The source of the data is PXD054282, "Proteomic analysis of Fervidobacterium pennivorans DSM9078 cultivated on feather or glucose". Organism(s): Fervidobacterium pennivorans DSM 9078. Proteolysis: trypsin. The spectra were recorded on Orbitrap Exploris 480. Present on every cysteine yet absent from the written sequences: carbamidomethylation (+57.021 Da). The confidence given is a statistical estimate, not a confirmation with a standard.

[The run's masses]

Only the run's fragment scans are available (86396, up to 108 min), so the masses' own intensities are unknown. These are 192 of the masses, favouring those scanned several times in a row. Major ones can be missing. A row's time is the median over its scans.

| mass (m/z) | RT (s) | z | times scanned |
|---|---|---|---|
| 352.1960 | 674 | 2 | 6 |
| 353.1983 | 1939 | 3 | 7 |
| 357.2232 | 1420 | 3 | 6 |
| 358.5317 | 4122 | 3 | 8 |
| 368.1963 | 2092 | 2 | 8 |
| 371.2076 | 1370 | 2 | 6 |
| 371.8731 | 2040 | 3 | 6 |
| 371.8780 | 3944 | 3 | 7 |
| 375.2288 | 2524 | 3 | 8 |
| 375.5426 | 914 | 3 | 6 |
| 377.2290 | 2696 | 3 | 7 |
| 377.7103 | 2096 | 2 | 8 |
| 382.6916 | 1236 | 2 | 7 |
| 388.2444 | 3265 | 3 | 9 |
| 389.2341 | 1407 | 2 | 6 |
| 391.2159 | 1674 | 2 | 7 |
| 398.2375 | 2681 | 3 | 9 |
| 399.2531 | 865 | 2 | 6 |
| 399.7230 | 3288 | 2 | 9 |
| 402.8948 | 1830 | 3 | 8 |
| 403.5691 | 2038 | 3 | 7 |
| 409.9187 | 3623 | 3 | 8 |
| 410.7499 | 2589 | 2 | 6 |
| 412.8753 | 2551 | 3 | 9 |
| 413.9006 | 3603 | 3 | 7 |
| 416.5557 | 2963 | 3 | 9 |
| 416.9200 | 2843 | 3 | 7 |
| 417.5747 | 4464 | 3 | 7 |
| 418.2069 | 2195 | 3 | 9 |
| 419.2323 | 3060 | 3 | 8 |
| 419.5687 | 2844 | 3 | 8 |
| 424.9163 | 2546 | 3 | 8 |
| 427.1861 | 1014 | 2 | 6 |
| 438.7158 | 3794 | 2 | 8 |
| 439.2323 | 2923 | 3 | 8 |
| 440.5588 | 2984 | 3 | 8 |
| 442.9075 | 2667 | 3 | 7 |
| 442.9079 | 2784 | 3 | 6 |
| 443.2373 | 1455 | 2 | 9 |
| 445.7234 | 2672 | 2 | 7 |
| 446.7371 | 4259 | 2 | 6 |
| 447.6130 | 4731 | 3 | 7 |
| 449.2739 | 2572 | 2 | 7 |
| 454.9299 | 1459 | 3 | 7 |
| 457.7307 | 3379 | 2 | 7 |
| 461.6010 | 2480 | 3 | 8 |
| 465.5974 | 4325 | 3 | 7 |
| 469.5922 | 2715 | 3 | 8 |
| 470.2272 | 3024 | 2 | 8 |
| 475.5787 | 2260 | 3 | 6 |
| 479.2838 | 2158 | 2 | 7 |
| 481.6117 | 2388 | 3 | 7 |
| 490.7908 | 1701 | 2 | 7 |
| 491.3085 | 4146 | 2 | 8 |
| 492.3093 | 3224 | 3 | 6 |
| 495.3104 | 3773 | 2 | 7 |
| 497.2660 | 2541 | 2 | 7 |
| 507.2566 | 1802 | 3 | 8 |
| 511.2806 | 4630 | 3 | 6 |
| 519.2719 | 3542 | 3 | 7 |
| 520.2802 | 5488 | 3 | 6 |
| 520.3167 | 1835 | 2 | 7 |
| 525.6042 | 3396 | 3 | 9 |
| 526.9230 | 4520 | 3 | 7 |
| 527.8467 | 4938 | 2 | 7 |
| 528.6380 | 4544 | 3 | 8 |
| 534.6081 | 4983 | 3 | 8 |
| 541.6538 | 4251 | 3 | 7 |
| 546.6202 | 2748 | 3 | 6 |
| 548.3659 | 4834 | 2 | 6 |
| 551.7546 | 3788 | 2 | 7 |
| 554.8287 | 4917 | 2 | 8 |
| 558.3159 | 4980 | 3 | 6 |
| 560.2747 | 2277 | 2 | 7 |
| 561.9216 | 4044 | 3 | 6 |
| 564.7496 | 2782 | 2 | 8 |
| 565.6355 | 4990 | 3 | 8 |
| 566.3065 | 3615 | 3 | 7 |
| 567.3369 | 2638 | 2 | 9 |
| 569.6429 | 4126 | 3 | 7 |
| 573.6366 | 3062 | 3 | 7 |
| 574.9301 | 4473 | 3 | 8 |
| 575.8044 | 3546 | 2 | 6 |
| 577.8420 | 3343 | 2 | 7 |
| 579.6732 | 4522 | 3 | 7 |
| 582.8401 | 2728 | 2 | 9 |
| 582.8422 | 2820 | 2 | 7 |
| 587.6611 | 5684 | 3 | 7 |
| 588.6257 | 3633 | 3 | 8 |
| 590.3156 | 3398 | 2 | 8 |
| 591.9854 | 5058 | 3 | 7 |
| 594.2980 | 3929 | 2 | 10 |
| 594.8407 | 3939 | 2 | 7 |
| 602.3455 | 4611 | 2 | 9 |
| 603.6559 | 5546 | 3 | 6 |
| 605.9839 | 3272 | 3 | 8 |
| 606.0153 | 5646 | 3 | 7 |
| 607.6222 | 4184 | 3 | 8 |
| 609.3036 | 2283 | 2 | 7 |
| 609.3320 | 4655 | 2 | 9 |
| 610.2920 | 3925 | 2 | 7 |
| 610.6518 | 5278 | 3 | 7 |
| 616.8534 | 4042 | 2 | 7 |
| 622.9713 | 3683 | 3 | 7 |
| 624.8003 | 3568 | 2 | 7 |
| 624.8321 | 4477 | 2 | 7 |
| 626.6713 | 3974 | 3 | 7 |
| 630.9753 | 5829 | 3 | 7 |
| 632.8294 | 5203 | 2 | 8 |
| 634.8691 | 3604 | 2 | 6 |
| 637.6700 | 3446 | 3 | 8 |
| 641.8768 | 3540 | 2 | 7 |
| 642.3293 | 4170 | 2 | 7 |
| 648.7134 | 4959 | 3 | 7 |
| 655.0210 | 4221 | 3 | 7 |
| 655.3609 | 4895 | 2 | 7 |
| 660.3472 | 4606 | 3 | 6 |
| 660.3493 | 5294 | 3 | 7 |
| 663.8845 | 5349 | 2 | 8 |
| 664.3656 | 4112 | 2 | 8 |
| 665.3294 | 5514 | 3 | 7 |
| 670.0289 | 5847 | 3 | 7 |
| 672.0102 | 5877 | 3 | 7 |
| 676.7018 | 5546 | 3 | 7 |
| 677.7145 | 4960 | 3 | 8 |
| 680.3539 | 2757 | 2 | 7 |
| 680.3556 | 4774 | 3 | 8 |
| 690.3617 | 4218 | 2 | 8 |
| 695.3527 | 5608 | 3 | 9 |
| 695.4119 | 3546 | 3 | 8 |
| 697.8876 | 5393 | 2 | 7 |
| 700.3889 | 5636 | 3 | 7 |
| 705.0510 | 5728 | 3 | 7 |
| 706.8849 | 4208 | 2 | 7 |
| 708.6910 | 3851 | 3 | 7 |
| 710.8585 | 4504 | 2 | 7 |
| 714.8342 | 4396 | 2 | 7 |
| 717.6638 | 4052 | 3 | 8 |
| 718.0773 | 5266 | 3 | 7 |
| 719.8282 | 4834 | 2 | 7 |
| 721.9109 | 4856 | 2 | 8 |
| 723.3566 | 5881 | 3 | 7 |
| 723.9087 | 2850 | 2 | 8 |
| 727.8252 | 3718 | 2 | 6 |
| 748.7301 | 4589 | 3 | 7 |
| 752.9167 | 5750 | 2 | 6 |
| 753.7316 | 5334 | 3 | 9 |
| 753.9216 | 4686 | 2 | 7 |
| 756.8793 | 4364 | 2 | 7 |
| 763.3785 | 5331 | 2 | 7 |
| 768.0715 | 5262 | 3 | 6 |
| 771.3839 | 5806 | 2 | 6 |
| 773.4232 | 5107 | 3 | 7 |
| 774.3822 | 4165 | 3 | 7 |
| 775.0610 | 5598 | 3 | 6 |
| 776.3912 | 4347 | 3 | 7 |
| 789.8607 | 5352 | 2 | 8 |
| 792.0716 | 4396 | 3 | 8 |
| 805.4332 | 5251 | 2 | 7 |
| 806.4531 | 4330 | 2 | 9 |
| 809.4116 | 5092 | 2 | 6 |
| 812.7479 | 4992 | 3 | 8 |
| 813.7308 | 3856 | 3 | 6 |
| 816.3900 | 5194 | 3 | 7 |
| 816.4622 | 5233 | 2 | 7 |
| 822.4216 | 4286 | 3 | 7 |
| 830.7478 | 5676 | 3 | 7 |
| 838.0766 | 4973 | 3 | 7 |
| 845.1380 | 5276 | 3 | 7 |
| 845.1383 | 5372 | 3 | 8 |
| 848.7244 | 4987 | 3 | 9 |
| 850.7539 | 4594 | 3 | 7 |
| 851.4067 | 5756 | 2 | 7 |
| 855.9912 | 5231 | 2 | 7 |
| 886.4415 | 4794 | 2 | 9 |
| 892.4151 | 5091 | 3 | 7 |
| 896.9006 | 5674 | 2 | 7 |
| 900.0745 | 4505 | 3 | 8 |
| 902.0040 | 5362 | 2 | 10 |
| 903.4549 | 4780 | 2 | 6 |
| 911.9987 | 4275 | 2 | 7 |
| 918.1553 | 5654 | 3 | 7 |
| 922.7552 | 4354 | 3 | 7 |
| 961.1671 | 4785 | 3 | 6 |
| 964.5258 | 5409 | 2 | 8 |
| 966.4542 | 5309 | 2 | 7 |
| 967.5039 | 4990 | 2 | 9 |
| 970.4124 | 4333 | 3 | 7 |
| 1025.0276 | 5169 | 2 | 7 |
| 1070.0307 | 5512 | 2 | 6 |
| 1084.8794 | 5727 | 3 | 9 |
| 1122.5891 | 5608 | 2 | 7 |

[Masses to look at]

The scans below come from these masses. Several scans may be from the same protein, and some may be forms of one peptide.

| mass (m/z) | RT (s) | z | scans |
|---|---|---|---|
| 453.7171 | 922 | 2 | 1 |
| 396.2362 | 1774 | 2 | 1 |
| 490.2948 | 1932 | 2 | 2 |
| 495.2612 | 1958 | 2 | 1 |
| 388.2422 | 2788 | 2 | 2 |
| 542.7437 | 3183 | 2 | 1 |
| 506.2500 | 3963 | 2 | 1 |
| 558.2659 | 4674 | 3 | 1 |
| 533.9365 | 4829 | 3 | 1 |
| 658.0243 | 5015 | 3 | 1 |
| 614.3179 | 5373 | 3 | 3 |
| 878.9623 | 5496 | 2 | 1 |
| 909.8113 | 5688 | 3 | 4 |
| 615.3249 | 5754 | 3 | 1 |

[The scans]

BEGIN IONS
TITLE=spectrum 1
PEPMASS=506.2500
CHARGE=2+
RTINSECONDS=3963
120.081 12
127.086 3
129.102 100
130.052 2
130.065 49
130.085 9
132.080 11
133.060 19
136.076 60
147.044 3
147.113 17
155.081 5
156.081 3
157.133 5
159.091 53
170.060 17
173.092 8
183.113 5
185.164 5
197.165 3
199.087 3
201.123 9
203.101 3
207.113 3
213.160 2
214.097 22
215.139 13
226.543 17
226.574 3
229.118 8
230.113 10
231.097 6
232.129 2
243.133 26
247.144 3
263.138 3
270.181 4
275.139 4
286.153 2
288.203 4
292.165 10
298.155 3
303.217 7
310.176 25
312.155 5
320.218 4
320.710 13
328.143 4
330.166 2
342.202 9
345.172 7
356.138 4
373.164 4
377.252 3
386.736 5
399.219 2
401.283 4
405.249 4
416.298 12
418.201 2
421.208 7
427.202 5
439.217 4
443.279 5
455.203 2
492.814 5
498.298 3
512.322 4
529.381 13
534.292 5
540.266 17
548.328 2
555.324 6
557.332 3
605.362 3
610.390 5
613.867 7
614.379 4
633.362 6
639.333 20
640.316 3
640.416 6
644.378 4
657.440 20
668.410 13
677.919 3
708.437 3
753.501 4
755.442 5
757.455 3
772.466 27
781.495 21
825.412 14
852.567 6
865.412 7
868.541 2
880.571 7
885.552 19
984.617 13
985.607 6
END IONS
Putative peptide: WWVTEYK [very high]
Source protein: pullulanase (Ferpe_1793, H9UEA3)
Peak assignments: 147.11: y1 | 310.18: y2 | 439.22: y3 | 540.27: y4 | 639.33: y5 | 825.41: y6 | 373.16: b2 | 129.10: y1-H2O | 130.09: y1-NH3 | 421.21: y3-H2O | 345.17: a2 | 312.16: int VTE-H2O | 330.17: int VTE | 136.08: imm. Y | 159.09: imm. W
Likely co-fragmented peptide: YKLEVLDQLIRK, charge 3, m/z 506.64; its peaks: 292.17: b2 | 405.25: b3 | 416.30: y3 | 529.38: y4 | 534.29: b4 | 633.36: b5 | 657.44: y5 | 772.47: y6 | 885.55: y7 | 984.62: y8

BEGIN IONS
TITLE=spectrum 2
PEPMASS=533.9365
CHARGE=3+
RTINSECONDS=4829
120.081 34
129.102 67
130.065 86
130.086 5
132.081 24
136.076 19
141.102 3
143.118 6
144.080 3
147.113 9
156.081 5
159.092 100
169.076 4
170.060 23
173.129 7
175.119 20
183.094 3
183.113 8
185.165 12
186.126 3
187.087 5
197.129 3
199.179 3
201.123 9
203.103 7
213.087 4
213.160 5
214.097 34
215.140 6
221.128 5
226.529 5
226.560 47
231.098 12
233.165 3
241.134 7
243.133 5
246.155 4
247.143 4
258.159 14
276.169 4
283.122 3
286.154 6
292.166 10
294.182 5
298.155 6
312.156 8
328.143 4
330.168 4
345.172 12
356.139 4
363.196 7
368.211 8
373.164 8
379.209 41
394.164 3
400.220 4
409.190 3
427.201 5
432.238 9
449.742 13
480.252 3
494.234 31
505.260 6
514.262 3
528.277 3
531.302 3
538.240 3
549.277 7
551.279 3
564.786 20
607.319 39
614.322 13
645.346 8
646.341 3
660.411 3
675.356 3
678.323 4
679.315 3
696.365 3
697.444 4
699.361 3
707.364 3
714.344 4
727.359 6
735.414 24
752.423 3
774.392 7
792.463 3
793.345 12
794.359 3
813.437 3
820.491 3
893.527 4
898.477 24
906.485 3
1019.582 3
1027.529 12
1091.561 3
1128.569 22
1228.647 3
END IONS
Compared with scan 1, the neutral mass is about 588.30 Da heavier. Shared peaks include scan 1's b2. Moved by the same mass: scan 1's y1 to 735.41 (y6 here), y2 to 898.48 (y7 here), y3 to 1027.53 (y8 here), y4 to 1128.57 (y9 here).
Putative peptide: WWVTEYKIDGFR [very high]
Source protein: pullulanase (Ferpe_1793, H9UEA3)
Peak assignments: 175.12: y1 | 379.21: y3 | 494.23: y4 | 607.32: y5 | 735.41: y6 | 368.21: y6++ | 898.48: y7 | 449.74: y7++ | 1027.53: y8 | 514.26: y8++ | 1128.57: y9 | 564.79: y9++ | 614.32: y10++ | 707.36: y11++ | 373.16: b2 | 505.26: y8-H2O++ | 345.17: a2 | 173.13: int VT-CO | 183.11: int VT-H2O | 201.12: int VT | 203.10: int TE-CO | 213.09: int TE-H2O | 231.10: int TE | 258.16: int WV-CO | 286.15: int WV | 292.17: int YK | 312.16: int VTE-H2O | 330.17: int VTE | 394.16: int TEY | 120.08: imm. F | 136.08: imm. Y | 159.09: imm. W

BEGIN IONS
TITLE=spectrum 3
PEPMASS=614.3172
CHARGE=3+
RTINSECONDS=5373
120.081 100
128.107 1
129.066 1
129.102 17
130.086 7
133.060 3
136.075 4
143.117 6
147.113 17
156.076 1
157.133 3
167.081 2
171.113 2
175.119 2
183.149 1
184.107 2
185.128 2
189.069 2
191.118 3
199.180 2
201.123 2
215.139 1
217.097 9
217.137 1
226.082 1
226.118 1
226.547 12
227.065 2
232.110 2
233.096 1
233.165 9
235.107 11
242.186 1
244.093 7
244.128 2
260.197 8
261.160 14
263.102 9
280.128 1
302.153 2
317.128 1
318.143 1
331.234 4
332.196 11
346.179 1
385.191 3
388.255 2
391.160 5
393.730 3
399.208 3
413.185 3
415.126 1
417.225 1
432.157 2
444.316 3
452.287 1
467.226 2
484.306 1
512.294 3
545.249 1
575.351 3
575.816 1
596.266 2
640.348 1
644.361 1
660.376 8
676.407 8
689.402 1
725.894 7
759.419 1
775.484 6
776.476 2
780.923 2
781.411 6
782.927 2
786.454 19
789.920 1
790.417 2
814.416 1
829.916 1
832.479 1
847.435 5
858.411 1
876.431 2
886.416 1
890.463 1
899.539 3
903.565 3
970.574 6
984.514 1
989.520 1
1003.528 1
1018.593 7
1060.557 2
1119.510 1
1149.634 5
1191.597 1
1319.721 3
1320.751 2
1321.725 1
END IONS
Putative peptide: FDQMGLMDKVTMLAIK [very high]
Source protein: pullulanase (Ferpe_1793, H9UEA3)
Peak assignments: 147.11: y1 | 260.20: y2 | 331.23: y3 | 444.32: y4 | 575.35: y5 | 676.41: y6 | 775.48: y7 | 903.57: y8 | 452.29: y8++ | 1018.59: y9 | 1149.63: y10 | 1319.72: y12 | 660.38: y12++ | 725.89: y13++ | 789.92: y14++ | 847.44: y15++ | 263.10: b2 | 391.16: b3 | 129.10: y1-H2O | 130.09: y1-NH3 | 242.19: y2-H2O | 780.92: y14-H2O++ | 781.41: y14-NH3++ | 235.11: a2 | 143.12: int GL-CO | 157.13: int LA-CO | 171.11: int GL | 185.13: int LA | 189.07: int MG | 201.12: int VT | 233.10: int TM | 244.09: int DQ | 244.13: int DK | 302.15: int MGL | 317.13: int QMG | 346.18: int TML | 120.08: imm. F | 790.42: y14++ iso1

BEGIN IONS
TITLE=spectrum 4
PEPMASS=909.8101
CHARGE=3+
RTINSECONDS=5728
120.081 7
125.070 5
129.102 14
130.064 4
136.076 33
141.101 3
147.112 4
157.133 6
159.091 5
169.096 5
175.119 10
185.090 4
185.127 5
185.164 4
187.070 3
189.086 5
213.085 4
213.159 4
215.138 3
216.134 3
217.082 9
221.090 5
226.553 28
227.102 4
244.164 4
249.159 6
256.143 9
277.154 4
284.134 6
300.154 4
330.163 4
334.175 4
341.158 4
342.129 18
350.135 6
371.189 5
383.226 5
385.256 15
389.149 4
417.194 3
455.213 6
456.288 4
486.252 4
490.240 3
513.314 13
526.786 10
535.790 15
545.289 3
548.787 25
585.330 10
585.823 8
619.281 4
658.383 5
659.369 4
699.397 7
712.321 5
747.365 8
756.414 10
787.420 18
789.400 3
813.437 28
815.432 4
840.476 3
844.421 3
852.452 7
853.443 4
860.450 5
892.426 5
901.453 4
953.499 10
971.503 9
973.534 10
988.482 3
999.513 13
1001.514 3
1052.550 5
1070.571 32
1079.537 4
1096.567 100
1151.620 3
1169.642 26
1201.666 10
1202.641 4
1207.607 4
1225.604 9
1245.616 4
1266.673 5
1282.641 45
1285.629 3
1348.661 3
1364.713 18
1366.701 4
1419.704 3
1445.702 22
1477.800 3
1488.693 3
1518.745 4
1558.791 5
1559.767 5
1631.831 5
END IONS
Putative peptide: SELSKIEPSVVLYGEPWGGWGAPIR [very high]
Source protein: pullulanase (Ferpe_1793, H9UEA3)
Peak assignments: 175.12: y1 | 385.26: y3 | 456.29: y4 | 513.31: y5 | 699.40: y6 | 756.41: y7 | 813.44: y8 | 999.51: y9 | 1096.57: y10 | 548.79: y10++ | 1225.60: y11 | 1282.64: y12 | 1445.70: y13 | 1558.79: y14 | 217.08: b2 | 330.16: b3 | 417.19: b4 | 545.29: b5 | 658.38: b6 | 787.42: b7 | 971.50: b9 | 486.25: b9++ | 1070.57: b10 | 535.79: b10++ | 1169.64: b11 | 585.33: b11++ | 1631.83: b15 | 1079.54: y10-NH3 | 1207.61: y11-H2O | 953.50: b9-H2O | 1052.55: b10-H2O | 526.79: b10-H2O++ | 1151.62: b11-H2O | 189.09: a2 | 141.10: int AP-CO | 169.10: int AP | 185.09: int PS | 185.16: int VL-CO | 187.07: int GE | 213.16: int VL | 216.13: int SK | 221.09: int YG | 227.10: int EP | 249.16: int LY-CO | 277.15: int LY | 334.18: int LYG | 341.16: int PWG | 350.14: int YGE | 383.23: int PSVV | 136.08: imm. Y | 159.09: imm. W

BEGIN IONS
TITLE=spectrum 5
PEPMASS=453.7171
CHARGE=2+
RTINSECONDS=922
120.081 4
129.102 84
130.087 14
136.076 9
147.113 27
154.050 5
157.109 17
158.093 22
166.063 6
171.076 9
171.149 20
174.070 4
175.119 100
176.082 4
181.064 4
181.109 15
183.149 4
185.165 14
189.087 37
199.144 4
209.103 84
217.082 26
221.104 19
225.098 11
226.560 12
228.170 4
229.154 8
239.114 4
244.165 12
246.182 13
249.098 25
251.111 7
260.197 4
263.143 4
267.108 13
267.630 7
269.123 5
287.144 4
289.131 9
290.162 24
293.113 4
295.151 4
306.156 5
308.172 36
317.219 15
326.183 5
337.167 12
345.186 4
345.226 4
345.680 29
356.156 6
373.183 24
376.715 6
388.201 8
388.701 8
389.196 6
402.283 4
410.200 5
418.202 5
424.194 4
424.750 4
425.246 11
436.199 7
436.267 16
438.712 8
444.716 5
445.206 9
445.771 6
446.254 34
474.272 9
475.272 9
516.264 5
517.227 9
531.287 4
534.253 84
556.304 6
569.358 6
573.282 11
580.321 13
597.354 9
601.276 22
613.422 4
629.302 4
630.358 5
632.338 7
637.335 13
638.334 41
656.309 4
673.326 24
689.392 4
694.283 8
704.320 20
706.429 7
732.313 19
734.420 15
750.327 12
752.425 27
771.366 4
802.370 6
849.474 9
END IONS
Putative peptide: SERPMMR [high]
Source protein: pullulanase (Ferpe_1793, H9UEA3)
Peak assignments: 175.12: y1 | 306.16: y2 | 534.25: y4 | 267.63: y4++ | 345.68: y5++ | 410.20: y6++ | 217.08: b2 | 373.18: b3 | 601.28: b5 | 732.31: b6 | 157.11: y1-H2O | 158.09: y1-NH3 | 289.13: y2-NH3 | 517.23: y4-NH3 | 673.33: y5-NH3 | 337.17: y5-NH3++ | 802.37: y6-NH3 | 356.16: b3-NH3 | 189.09: a2 | 345.19: a3 | 573.28: a5 | 704.32: a6 | 444.72: precursor-H2O++ | 445.21: precursor-NH3++

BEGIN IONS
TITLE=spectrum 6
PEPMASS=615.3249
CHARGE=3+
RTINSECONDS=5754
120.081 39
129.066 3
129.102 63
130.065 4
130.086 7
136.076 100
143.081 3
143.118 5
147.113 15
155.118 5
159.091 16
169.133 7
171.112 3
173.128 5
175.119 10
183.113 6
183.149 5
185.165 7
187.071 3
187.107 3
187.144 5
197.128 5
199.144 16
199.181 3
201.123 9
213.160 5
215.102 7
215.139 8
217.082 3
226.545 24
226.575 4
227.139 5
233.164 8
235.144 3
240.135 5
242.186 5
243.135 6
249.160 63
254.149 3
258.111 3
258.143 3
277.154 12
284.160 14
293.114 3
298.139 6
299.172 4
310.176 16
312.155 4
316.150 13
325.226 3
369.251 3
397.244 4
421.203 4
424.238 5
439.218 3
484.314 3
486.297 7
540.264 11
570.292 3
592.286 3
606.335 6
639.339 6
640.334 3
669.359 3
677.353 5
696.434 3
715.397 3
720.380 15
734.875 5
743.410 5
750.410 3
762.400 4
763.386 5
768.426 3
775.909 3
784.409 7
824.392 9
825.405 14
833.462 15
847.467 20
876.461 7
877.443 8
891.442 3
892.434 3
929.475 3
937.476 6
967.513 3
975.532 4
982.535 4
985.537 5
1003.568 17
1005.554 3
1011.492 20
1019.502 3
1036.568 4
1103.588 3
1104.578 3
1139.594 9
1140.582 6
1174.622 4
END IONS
Compared with scan 1, the neutral mass is about 832.47 Da heavier. Shared peaks include that scan's y1, y2, y3, y4, y5 and y6.
Putative peptide: YIVDTLKWWVTEYK [very high]
Source protein: pullulanase (Ferpe_1793, H9UEA3)
Peak assignments: 147.11: y1 | 310.18: y2 | 439.22: y3 | 540.26: y4 | 639.34: y5 | 825.41: y6 | 1011.49: y7 | 1139.59: y8 | 570.29: y8++ | 677.35: y10++ | 734.88: y11++ | 784.41: y12++ | 277.15: b2 | 592.29: b5 | 833.46: b7 | 129.10: y1-H2O | 130.09: y1-NH3 | 421.20: y3-H2O | 775.91: y12-NH3++ | 249.16: a2 | 298.14: int VDT-H2O | 316.15: int VDT | 136.08: imm. Y | 159.09: imm. W

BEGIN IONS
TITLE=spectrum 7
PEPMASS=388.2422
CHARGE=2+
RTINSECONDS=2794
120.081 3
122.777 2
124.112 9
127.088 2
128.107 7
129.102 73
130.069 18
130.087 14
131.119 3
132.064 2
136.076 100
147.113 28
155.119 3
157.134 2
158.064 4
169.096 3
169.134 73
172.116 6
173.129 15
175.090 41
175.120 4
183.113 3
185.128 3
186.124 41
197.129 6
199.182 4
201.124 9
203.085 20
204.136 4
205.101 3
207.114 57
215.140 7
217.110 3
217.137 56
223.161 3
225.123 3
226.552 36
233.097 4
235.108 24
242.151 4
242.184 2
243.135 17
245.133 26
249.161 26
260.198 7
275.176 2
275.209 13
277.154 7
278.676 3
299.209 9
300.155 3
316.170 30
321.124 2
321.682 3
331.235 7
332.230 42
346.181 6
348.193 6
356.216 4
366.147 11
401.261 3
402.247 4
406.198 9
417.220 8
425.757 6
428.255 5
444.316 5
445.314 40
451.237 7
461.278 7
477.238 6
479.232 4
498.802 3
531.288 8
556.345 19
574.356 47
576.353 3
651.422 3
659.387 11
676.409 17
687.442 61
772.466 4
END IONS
Compared with scan 3, this peptide measures about 1065.46 Da lighter. The peaks in common include that scan's y1, y2, y3, y4 and y6.
Putative peptide: VTMLAIK [high] / SIEGIKK at M+1 [very low]
More than one peptide fits the precursor and some of the fragments.
Source protein: pullulanase (Ferpe_1793, H9UEA3)
Peak assignments, assuming the first: 147.11: y1 | 260.20: y2 | 331.24: y3 | 444.32: y4 | 676.41: y6 | 201.12: b2 | 129.10: y1-H2O | 130.09: y1-NH3 | 659.39: y6-NH3 | 183.11: b2-H2O | 173.13: a2
Likely co-fragmented peptide: IMAYIEIGKK, charge 3, m/z 389.23; its peaks: 245.13: b2 | 275.21: y2 | 316.17: b3 | 332.23: y3 | 445.31: y4 | 479.23: b4 | 574.36: y5 | 687.44: y6

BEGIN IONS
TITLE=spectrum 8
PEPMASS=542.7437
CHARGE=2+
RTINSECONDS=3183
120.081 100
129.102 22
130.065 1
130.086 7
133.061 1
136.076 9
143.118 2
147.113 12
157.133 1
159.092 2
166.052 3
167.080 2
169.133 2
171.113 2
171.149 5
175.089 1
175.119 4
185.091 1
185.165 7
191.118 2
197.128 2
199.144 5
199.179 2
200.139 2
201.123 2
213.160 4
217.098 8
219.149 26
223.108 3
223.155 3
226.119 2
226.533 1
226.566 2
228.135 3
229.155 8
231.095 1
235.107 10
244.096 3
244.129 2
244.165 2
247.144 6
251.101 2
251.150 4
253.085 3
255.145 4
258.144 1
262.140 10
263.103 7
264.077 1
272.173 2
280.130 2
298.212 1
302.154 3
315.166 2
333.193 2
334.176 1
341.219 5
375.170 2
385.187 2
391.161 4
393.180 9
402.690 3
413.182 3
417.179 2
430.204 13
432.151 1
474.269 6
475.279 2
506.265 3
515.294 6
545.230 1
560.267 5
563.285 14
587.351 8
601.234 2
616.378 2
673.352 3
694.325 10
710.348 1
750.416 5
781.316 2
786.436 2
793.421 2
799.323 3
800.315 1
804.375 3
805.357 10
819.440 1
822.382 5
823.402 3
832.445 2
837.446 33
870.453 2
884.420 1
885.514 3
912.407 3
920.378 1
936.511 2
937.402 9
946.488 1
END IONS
Relative to scan 3, the neutral mass is about 756.46 Da lighter. Recurring here: that scan's b2, b3 and y1. Moved by the same mass: scan 3's y9 to 262.14 (y2 here), y10 to 393.18 (y3 here).
Putative peptide: FDQMGLMDK [very high]
Source protein: pullulanase (Ferpe_1793, H9UEA3)
Peak assignments: 147.11: y1 | 262.14: y2 | 393.18: y3 | 506.27: y4 | 563.29: y5 | 694.33: y6 | 822.38: y7 | 263.10: b2 | 391.16: b3 | 129.10: y1-H2O | 130.09: y1-NH3 | 244.13: y2-H2O | 375.17: y3-H2O | 804.38: y7-H2O | 805.36: y7-NH3 | 402.69: y7-H2O++ | 235.11: a2 | 143.12: int GL-CO | 171.11: int GL | 302.15: int MGL | 417.18: int GLMD | 120.08: imm. F
Likely co-fragmented peptide: FVSYLTTPR, charge 2, m/z 542.30; its peaks: 175.12: y1 | 247.14: b2 | 272.17: y2 | 334.18: b3 | 474.27: y4 | 587.35: y5 | 750.42: y6 | 837.45: y7 | 936.51: y8

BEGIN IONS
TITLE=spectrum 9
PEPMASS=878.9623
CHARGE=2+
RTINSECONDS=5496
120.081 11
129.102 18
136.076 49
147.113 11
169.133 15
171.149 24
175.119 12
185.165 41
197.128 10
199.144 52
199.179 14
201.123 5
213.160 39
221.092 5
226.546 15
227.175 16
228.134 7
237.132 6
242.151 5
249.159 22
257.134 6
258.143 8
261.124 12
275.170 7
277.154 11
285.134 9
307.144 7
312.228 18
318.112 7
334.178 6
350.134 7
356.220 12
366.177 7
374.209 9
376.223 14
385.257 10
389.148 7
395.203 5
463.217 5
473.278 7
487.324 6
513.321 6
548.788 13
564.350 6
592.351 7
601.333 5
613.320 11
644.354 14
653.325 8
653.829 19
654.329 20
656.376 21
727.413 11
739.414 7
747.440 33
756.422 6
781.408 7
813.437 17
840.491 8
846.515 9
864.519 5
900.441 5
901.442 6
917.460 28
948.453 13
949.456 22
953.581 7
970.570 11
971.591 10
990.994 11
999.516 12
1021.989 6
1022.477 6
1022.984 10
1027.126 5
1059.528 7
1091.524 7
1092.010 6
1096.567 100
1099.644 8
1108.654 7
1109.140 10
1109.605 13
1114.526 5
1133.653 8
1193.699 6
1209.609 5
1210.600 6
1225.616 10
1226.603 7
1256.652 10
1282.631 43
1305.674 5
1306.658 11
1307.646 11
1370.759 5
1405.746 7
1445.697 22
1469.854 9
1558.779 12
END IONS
Compared with scan 4, the neutral mass is about 970.50 Da lighter. The peaks in common include scan 4's y8, y9, y10, y10++, y11, y12, y13 and y14. Shifted by that mass: that scan's b11 to 199.14 (b2 here).
Putative peptide: VVLYGEPWGGWGAPIR [very high]
Source protein: pullulanase (Ferpe_1793, H9UEA3)
Peak assignments: 175.12: y1 | 385.26: y3 | 756.42: y7 | 813.44: y8 | 999.52: y9 | 1096.57: y10 | 548.79: y10++ | 1225.62: y11 | 1282.63: y12 | 1445.70: y13 | 1558.78: y14 | 199.14: b2 | 312.23: b3 | 1226.60: b11-H2O | 171.15: a2 | 334.18: int LYG | 350.13: int YGE | 376.22: int VLY | 463.22: int LYGE | 136.08: imm. Y

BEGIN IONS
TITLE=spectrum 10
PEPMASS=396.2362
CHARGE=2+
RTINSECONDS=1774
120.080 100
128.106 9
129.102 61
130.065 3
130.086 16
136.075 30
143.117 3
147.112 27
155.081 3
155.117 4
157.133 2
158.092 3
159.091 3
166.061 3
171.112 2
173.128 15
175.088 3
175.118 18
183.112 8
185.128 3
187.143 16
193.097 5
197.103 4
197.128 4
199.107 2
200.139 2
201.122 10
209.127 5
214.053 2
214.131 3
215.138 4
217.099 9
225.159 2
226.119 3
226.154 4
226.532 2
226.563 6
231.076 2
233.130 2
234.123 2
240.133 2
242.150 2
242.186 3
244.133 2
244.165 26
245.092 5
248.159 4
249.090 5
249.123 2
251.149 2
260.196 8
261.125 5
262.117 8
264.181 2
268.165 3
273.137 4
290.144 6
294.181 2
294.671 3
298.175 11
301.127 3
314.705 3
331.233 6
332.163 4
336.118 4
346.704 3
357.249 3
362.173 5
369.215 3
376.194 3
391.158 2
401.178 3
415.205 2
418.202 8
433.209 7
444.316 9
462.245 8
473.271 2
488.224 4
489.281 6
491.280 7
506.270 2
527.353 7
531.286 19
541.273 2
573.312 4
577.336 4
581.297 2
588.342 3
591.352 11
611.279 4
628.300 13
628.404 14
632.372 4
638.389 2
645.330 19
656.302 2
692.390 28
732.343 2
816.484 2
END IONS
Relative to scan 7, this peptide measures about 15.99 Da heavier. Shared peaks include that scan's b2, y1, y2, y3 and y4.
Putative peptide: VTM(ox)LAIK [high]
Source protein: pullulanase (Ferpe_1793, H9UEA3)
Peak assignments: 147.11: y1 | 260.20: y2 | 331.23: y3 | 444.32: y4 | 591.35: y5 | 346.70: y6++ | 201.12: b2 | 129.10: y1-H2O | 130.09: y1-NH3 | 242.19: y2-H2O | 527.35: y5-CH4SO | 628.40: y6-CH4SO | 314.71: y6-CH4SO++ | 183.11: b2-H2O | 173.13: a2

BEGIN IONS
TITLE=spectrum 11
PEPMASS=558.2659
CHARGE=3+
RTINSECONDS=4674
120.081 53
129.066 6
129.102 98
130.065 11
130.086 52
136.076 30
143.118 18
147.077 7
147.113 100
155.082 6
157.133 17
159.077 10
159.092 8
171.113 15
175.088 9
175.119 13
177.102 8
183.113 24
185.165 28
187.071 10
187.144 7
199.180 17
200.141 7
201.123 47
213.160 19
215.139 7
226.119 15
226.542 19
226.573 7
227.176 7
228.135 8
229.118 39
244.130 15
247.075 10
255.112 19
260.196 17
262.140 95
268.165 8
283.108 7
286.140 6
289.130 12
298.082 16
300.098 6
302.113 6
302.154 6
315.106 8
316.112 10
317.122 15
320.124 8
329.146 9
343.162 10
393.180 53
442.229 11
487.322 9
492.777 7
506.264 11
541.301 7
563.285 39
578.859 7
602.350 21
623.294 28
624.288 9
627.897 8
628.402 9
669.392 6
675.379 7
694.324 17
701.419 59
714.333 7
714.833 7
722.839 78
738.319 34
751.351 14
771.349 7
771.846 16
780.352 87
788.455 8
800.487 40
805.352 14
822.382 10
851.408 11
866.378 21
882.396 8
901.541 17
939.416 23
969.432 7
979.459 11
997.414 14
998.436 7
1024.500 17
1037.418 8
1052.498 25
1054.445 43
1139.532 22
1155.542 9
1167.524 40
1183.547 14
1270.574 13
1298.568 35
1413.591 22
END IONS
Compared with scan 8, this peptide measures about 588.30 Da heavier. Recurring here: scan 8's y1, y2, y3, y4, y5, y6 and y7. Shifted by that mass: that scan's b2 to 851.41 (b7 here), b3 to 979.46 (b8 here).
Putative peptide: IDGFRFDQMGLMDK [very high]
Source protein: pullulanase (Ferpe_1793, H9UEA3)
Peak assignments: 147.11: y1 | 262.14: y2 | 393.18: y3 | 506.26: y4 | 563.29: y5 | 694.32: y6 | 822.38: y7 | 722.84: y12++ | 780.35: y13++ | 229.12: b2 | 286.14: b3 | 851.41: b7 | 979.46: b8 | 1167.52: b10 | 129.10: y1-H2O | 130.09: y1-NH3 | 244.13: y2-H2O | 805.35: y7-NH3 | 771.35: y13-H2O++ | 201.12: a2 | 1139.53: a10 | 143.12: int GL-CO | 171.11: int GL | 247.08: int MD | 302.15: int MGL | 320.12: int DGF | 120.08: imm. F

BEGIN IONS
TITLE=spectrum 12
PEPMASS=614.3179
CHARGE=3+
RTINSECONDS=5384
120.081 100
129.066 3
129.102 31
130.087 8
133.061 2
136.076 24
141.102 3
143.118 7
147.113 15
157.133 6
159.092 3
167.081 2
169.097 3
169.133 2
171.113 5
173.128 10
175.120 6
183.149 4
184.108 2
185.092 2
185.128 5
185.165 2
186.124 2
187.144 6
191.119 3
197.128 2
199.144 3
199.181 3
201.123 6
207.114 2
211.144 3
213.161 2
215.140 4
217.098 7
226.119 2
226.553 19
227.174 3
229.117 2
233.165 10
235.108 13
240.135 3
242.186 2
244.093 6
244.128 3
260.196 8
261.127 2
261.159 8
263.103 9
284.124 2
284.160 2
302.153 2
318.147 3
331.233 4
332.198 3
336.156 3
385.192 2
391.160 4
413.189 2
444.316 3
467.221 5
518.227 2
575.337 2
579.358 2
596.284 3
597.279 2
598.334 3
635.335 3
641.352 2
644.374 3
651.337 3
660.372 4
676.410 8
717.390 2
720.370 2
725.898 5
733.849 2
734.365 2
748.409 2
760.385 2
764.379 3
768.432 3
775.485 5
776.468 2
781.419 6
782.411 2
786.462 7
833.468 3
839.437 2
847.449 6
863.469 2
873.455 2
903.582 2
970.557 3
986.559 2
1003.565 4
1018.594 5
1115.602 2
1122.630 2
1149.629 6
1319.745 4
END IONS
Same precursor as scan 3 and at about the same time. Recurring here: scan 3's y7, y8, y9, y10, y12, y12++, y13++ and y15++.
Putative peptide: FDQMGLMDKVTMLAIK [very high]
Source protein: pullulanase (Ferpe_1793, H9UEA3)
Peak assignments: 147.11: y1 | 260.20: y2 | 331.23: y3 | 444.32: y4 | 676.41: y6 | 775.49: y7 | 903.58: y8 | 1018.59: y9 | 1149.63: y10 | 1319.75: y12 | 660.37: y12++ | 725.90: y13++ | 847.45: y15++ | 263.10: b2 | 391.16: b3 | 129.10: y1-H2O | 130.09: y1-NH3 | 242.19: y2-H2O | 717.39: y13-NH3++ | 781.42: y14-NH3++ | 235.11: a2 | 302.15: int MGL | 120.08: imm. F

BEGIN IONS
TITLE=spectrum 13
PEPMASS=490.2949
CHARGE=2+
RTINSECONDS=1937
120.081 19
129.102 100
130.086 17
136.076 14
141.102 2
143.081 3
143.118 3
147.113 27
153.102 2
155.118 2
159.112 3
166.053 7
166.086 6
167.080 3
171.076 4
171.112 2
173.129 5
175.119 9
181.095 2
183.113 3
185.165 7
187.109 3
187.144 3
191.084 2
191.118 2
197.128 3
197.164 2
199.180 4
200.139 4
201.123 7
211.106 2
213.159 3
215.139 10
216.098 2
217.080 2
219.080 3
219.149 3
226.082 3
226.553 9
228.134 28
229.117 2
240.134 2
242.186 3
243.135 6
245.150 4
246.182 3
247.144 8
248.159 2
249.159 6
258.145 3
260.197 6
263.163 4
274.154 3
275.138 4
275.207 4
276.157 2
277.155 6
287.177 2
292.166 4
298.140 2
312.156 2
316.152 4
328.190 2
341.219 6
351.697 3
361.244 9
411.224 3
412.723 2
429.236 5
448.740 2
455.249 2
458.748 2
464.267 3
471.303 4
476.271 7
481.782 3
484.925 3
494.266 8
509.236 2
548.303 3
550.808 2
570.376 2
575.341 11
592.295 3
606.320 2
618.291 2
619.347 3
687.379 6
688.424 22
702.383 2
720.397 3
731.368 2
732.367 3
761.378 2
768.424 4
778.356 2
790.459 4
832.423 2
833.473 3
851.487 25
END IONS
Putative peptide: KYIVDTLK [very high]
Source protein: pullulanase (Ferpe_1793, H9UEA3)
Peak assignments: 147.11: y1 | 260.20: y2 | 361.24: y3 | 476.27: y4 | 575.34: y5 | 688.42: y6 | 851.49: y7 | 292.17: b2 | 619.35: b5 | 720.40: b6 | 833.47: b7 | 129.10: y1-H2O | 130.09: y1-NH3 | 242.19: y2-H2O | 274.15: b2-H2O | 275.14: b2-NH3 | 702.38: b6-H2O | 351.70: b6-H2O++ | 481.78: precursor-NH3++ | 298.14: int VDT-H2O | 316.15: int VDT | 429.24: int IVDT | 136.08: imm. Y

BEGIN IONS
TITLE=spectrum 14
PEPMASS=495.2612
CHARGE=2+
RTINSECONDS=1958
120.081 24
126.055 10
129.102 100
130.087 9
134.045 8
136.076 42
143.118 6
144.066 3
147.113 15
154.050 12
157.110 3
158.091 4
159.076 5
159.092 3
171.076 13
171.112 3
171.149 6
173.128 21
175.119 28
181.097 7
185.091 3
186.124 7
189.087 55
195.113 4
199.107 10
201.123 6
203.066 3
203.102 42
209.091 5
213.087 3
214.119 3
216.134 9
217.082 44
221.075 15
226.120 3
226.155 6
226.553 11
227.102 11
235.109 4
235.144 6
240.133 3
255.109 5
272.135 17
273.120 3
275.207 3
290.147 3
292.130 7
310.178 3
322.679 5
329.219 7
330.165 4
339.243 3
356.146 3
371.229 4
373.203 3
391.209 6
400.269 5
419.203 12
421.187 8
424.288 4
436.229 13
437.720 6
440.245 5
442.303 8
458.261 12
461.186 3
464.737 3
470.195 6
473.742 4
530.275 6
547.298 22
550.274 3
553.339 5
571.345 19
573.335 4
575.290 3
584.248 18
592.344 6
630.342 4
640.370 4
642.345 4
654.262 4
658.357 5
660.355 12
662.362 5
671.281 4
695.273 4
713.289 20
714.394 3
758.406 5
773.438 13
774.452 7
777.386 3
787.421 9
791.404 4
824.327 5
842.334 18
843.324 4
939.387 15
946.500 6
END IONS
Compared with scan 4, this peptide measures about 1737.90 Da lighter. Shared peaks include scan 4's b2, b3 and b7.
Putative peptide: SELSKIEPS [high]
Source protein: pullulanase (Ferpe_1793, H9UEA3)
Peak assignments: 203.10: y2 | 660.36: y6 | 773.44: y7 | 217.08: b2 | 330.17: b3 | 787.42: b7 | 185.09: y2-H2O | 642.35: y6-H2O | 640.37: b6-H2O | 189.09: a2

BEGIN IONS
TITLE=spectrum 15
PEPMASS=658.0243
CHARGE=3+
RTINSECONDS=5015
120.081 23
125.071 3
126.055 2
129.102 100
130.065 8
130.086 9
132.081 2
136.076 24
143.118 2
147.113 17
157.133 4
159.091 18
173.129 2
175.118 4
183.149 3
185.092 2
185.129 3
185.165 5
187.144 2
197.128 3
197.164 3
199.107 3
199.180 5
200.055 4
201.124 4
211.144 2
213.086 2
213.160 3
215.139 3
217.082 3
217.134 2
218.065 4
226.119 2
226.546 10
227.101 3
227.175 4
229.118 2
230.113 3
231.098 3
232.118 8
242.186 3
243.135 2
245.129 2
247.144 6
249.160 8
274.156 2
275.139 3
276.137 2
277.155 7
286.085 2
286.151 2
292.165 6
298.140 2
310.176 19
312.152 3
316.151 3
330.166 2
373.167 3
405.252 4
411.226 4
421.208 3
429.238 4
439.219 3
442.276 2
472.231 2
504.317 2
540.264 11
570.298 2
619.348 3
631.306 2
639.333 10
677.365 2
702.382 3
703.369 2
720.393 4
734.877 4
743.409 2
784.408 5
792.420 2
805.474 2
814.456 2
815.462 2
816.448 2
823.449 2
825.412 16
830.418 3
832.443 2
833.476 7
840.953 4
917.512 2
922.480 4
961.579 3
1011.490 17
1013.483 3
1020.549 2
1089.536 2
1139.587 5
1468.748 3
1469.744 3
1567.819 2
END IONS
Compared with scan 6, this peptide measures about 128.10 Da heavier. Recurring here: that scan's y5, y6, y7, y8, y8++, y10++, y11++ and y12++. Shifted by that mass: scan 6's b2 to 405.25 (b3 here), b5 to 720.39 (b6 here), b7 to 961.58 (b8 here).
Putative peptide: KYIVDTLKWWVTEYK [very high]
Source protein: pullulanase (Ferpe_1793, H9UEA3)
Peak assignments: 147.11: y1 | 310.18: y2 | 439.22: y3 | 540.26: y4 | 639.33: y5 | 825.41: y6 | 1011.49: y7 | 1139.59: y8 | 570.30: y8++ | 677.37: y10++ | 1468.75: y11 | 734.88: y11++ | 1567.82: y12 | 784.41: y12++ | 840.95: y13++ | 922.48: y14++ | 292.17: b2 | 405.25: b3 | 504.32: b4 | 619.35: b5 | 720.39: b6 | 833.48: b7 | 961.58: b8 | 129.10: y1-H2O | 130.09: y1-NH3 | 421.21: y3-H2O | 832.44: y13-NH3++ | 274.16: b2-H2O | 275.14: b2-NH3 | 702.38: b6-H2O | 703.37: b6-NH3 | 815.46: b7-H2O | 816.45: b7-NH3 | 173.13: int VT-CO | 185.17: int IV-CO | 187.14: int TL-CO | 197.13: int TL-H2O | 201.12: int VT | 213.09: int TE-H2O | 213.16: int IV | 215.14: int TL | 217.08: int DT | 231.10: int TE | 242.19: int LK | 249.16: int YI-CO | 277.16: int YI | 298.14: int VDT-H2O | 316.15: int VDT | 330.17: int DTL | 373.17: int WW | 472.23: int WWV | 136.08: imm. Y | 159.09: imm. W | 1469.74: y11 iso1

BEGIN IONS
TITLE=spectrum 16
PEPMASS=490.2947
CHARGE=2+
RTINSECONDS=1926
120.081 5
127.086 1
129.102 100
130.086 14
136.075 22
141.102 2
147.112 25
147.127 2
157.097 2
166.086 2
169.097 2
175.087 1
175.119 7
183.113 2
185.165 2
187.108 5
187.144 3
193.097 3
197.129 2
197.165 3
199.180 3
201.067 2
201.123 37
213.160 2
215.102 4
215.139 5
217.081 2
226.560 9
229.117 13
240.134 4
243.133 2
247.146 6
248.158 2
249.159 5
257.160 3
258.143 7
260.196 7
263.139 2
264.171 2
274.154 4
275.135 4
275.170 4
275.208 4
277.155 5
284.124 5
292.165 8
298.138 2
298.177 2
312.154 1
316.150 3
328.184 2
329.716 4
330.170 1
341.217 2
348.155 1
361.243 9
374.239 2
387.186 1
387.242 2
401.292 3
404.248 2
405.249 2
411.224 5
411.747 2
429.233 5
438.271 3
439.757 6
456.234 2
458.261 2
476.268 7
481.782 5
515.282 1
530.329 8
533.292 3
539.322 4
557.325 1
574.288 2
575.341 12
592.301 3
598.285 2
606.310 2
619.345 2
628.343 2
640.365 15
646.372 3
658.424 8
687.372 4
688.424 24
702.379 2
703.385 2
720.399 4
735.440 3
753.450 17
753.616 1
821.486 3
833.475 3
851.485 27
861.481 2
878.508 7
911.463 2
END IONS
Same precursor as scan 13 and at about the same time. Recurring here: scan 13's b7, y1, y2, y3, y4, y5, y6 and y7.
Putative peptide: KYIVDTLK [very high]
Source protein: pullulanase (Ferpe_1793, H9UEA3)
Peak assignments: 147.11: y1 | 260.20: y2 | 361.24: y3 | 476.27: y4 | 575.34: y5 | 688.42: y6 | 851.49: y7 | 292.17: b2 | 405.25: b3 | 619.35: b5 | 833.48: b7 | 129.10: y1-H2O | 130.09: y1-NH3 | 458.26: y4-H2O | 557.33: y5-H2O | 274.15: b2-H2O | 275.14: b2-NH3 | 387.24: b3-H2O | 702.38: b6-H2O | 264.17: a2 | 481.78: precursor-NH3++ | 298.14: int VDT-H2O | 316.15: int VDT | 328.18: int IVD | 429.23: int IVDT | 136.08: imm. Y

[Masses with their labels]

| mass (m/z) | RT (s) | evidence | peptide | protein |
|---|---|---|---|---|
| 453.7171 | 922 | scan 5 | SERPMMR | pullulanase (H9UEA3) |
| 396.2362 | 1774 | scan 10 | VTM(ox)LAIK | pullulanase (H9UEA3) |
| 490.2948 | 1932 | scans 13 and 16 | KYIVDTLK | pullulanase (H9UEA3) |
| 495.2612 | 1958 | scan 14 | SELSKIEPS | pullulanase (H9UEA3) |
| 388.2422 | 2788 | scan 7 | VTMLAIK | pullulanase (H9UEA3) |
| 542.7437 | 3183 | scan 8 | FDQMGLMDK | pullulanase (H9UEA3) |
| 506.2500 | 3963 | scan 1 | WWVTEYK | pullulanase (H9UEA3) |
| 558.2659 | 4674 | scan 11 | IDGFRFDQMGLMDK | pullulanase (H9UEA3) |
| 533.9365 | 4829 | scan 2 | WWVTEYKIDGFR | pullulanase (H9UEA3) |
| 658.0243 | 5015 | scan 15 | KYIVDTLKWWVTEYK | pullulanase (H9UEA3) |
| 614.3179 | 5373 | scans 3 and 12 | FDQMGLMDKVTMLAIK | pullulanase (H9UEA3) |
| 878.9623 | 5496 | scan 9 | VVLYGEPWGGWGAPIR | pullulanase (H9UEA3) |
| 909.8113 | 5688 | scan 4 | SELSKIEPSVVLYGEPWGGWGAPIR | pullulanase (H9UEA3) |
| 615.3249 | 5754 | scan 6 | YIVDTLKWWVTEYK | pullulanase (H9UEA3) |

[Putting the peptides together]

- Scans 1, 2, 3, 4, 5, 6, 7, 8, 9, 10, 11, 12, 13, 14, 15 and 16: 13 peptides of pullulanase (Ferpe_1793, H9UEA3). These scans cover residues 515-582 of its 849 residues.